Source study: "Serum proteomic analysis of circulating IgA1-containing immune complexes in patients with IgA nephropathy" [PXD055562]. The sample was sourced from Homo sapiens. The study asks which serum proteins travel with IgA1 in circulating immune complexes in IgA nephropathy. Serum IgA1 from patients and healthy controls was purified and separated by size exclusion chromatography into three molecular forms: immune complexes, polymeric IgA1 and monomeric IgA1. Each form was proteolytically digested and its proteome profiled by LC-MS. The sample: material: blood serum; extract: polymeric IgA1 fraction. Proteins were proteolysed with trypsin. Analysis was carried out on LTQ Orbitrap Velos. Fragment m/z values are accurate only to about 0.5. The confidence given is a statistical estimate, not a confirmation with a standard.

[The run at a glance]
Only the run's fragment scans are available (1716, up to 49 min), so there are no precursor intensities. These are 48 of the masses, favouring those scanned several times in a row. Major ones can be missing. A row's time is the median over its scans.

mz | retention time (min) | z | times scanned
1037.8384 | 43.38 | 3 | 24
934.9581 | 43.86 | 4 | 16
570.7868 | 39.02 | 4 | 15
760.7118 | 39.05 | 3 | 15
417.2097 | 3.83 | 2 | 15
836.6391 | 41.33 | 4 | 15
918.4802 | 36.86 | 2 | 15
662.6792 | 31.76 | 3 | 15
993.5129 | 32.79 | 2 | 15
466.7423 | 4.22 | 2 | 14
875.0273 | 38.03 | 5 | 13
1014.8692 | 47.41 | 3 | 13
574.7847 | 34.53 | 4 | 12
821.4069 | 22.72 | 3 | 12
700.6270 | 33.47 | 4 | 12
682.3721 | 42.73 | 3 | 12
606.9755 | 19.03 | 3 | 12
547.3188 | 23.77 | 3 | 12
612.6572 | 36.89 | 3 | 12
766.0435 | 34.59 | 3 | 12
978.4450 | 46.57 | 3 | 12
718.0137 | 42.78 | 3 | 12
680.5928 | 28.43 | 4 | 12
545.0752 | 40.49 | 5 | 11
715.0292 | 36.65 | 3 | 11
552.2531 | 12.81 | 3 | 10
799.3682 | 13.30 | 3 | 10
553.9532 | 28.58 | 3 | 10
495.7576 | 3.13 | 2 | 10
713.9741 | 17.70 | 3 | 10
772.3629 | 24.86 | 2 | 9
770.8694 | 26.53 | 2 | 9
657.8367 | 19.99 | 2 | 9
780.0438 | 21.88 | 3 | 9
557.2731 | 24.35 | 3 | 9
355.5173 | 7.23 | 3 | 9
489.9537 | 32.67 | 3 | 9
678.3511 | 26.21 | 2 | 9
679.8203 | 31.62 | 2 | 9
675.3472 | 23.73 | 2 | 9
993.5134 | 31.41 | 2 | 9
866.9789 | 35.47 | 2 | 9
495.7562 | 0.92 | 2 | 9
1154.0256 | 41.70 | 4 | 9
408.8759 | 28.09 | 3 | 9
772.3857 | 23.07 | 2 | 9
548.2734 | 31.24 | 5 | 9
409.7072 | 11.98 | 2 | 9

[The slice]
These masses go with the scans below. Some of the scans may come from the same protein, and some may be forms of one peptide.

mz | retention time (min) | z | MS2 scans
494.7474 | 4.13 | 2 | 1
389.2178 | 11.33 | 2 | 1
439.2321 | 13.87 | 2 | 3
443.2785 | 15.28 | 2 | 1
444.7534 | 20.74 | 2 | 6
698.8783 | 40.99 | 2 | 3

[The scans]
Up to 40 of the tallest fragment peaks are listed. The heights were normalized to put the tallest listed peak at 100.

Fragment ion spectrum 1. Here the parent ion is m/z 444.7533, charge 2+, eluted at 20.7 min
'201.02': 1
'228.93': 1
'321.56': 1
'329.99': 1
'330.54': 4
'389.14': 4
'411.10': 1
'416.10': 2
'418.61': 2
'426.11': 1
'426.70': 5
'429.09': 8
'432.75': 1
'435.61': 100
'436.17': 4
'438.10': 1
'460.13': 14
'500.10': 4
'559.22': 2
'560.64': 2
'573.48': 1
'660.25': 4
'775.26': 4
Best candidate: ITDVALEK (confidence 0.80)
Labelled peaks:
435.61: parent-H2O++
460.13: y4
429.09: b4
775.26: y7
500.10: b5
389.14: y3
559.22: y5
411.10: b4-H2O
329.99: b3

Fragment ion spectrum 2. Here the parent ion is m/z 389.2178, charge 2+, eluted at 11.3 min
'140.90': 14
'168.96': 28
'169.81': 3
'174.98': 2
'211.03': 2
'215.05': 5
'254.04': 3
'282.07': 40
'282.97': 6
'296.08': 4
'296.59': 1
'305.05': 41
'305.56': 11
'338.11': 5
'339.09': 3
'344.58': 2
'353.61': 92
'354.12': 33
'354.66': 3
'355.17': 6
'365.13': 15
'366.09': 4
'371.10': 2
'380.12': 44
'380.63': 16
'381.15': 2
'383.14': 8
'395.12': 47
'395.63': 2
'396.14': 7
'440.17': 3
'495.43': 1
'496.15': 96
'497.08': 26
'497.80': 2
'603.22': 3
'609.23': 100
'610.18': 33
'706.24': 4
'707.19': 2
Best candidate: APAVYTR (confidence 0.80)
Labelled peaks:
609.23: y5
353.61: y6++
380.12: parent-H2O++
305.05: y5++
610.18: y5 13C
168.96: b2
140.90: a2
706.24: y6
603.22: b6
174.98: y1
707.19: y6 13C

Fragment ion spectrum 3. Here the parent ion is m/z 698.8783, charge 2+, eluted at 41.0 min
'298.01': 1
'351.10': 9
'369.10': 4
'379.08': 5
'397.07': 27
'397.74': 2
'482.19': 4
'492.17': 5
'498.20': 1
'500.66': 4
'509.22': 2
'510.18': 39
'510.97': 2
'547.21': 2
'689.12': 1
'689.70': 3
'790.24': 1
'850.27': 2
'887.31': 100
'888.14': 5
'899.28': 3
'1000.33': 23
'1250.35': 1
Best candidate: LRKM(+15.99)VDQLFCK (confidence 0.35)
Labelled peaks:
887.31: b7
510.18: y4
397.07: y3
1000.33: b8
888.14: b7 13C
379.08: y3-H2O
492.17: y4-H2O
689.70: parent-H2O++

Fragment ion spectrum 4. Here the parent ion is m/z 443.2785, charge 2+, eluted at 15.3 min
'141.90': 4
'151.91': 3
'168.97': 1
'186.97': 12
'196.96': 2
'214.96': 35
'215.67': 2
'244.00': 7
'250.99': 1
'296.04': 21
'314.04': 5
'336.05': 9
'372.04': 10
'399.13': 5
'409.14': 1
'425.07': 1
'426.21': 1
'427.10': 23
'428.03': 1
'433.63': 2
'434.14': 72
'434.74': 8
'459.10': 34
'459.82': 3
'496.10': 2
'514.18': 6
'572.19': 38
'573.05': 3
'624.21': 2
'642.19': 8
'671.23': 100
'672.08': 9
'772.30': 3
Best candidate: LTVLAVNR (confidence 0.95)
Labelled peaks:
671.23: y6
434.14: parent-H2O++
572.19: y5
214.96: b2
459.10: y4
427.10: b4
296.04: b3-H2O
186.97: a2
336.05: y6++
672.08: y6 13C
314.04: b3
399.13: a4
772.30: y7
573.05: y5 13C
196.96: b2-H2O
409.14: b4-H2O
428.03: b4 13C

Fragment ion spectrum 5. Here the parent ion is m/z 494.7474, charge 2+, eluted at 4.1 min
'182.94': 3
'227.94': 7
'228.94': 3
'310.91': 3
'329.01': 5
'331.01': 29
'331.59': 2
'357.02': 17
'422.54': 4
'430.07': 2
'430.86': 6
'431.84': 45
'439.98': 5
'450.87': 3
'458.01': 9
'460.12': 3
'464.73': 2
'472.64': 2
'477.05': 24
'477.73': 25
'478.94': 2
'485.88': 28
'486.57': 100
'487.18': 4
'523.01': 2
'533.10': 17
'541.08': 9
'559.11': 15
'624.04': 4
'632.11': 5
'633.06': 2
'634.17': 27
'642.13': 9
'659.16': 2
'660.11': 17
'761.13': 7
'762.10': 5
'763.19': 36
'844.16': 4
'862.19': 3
Best candidate: AGCVATQNPK (confidence 0.40)
Labelled peaks:
486.57: parent-NH3++
331.01: b4
485.88: parent-H2O++
430.86: y8++

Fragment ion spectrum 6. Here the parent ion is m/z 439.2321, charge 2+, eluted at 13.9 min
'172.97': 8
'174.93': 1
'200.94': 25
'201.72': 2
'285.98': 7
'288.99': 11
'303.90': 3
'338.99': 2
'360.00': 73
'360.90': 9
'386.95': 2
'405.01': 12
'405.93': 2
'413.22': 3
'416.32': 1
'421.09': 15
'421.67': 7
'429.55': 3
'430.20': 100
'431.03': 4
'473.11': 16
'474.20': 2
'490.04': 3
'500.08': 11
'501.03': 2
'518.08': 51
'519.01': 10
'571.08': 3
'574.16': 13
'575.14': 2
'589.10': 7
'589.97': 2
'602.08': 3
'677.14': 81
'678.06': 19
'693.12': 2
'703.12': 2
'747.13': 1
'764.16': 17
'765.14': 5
Best candidate: ISCTIANR (confidence 0.99)
Labelled peaks:
430.20: parent-H2O++
677.14: y6
360.00: y3
518.08: b5
200.94: b2
678.06: y6 13C
764.16: y7
473.11: y4
574.16: y5
405.01: b4
500.08: b5-H2O
288.99: y2
519.01: b5 13C
360.90: y3 13C
172.97: a2
589.10: b6
285.98: b3-H2O
765.14: y7 13C
303.90: b3
571.08: b6-H2O
490.04: a5
501.03: b5-H2O 13C
386.95: b4-H2O
474.20: y4 13C
589.97: b6 13C
405.93: b4 13C
575.14: y5 13C
703.12: b7
174.93: y1

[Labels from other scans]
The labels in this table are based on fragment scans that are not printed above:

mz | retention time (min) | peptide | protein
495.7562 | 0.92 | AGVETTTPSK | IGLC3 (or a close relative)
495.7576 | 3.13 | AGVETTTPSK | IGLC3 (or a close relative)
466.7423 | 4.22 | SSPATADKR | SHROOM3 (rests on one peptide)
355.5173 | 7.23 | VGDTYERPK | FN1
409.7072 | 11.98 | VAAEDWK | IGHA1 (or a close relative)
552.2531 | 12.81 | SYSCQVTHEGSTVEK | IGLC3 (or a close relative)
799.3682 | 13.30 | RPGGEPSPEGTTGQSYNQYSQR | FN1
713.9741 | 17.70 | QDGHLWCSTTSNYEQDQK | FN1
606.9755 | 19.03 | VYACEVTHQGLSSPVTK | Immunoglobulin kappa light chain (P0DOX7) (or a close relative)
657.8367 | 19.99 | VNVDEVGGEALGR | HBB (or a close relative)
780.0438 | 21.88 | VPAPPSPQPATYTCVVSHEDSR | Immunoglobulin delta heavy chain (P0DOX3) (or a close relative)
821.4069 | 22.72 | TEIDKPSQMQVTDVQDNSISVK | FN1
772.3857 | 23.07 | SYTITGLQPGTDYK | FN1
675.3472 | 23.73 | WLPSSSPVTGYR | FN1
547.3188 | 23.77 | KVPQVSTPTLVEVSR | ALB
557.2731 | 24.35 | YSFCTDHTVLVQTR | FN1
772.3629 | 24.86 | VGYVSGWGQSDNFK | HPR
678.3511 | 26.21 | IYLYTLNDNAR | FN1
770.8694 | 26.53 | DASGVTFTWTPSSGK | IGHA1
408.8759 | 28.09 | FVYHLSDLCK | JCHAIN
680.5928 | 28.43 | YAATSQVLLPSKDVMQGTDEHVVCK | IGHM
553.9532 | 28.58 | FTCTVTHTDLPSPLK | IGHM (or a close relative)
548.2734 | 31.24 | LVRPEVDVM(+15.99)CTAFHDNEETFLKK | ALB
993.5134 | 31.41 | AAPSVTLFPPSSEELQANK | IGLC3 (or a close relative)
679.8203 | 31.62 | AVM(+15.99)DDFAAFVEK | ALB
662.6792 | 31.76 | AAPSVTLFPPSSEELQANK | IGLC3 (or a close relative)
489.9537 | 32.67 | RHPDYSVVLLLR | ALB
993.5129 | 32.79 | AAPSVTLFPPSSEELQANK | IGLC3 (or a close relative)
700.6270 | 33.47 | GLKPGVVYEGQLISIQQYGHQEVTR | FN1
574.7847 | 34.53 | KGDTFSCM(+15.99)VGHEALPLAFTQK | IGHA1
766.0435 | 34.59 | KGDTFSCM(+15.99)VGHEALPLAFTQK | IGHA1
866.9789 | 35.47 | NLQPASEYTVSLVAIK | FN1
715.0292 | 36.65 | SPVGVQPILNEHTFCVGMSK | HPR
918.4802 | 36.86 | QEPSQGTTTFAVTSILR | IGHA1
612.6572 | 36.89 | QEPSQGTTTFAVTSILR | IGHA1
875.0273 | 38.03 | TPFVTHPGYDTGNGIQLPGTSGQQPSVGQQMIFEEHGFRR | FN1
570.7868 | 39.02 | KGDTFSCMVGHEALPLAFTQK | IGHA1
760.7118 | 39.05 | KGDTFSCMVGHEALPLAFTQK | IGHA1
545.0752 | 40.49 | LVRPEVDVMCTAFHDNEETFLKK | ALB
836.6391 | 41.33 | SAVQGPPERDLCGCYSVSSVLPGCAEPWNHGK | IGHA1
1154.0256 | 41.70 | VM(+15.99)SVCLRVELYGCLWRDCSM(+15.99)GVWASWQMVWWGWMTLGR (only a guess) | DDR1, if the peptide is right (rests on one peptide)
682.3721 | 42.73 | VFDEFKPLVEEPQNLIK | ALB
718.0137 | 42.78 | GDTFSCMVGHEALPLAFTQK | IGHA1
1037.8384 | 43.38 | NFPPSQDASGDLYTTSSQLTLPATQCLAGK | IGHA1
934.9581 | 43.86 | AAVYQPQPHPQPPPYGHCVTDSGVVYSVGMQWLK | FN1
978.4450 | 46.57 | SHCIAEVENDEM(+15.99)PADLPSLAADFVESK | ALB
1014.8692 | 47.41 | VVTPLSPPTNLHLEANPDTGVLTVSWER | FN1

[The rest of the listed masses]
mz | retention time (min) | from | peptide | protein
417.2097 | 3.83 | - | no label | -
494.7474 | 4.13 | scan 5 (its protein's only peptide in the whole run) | AGCVATQNPK (only a guess) | DENND4A, if the peptide is right (rests on one peptide)
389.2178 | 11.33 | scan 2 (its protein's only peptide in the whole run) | APAVYTR (uncertain) | CTRL, if the peptide is right (rests on one peptide)
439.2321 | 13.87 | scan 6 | ISCTIANR | FN1
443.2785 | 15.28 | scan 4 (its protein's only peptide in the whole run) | LTVLAVNR | LYST (rests on one peptide)
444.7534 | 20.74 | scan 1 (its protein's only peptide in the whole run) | ITDVALEK (uncertain) | FBXL5, if the peptide is right (rests on one peptide)
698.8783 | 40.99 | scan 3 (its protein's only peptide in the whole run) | LRKM(+15.99)VDQLFCK (only a guess) | GTF2I, if the peptide is right (rests on one peptide)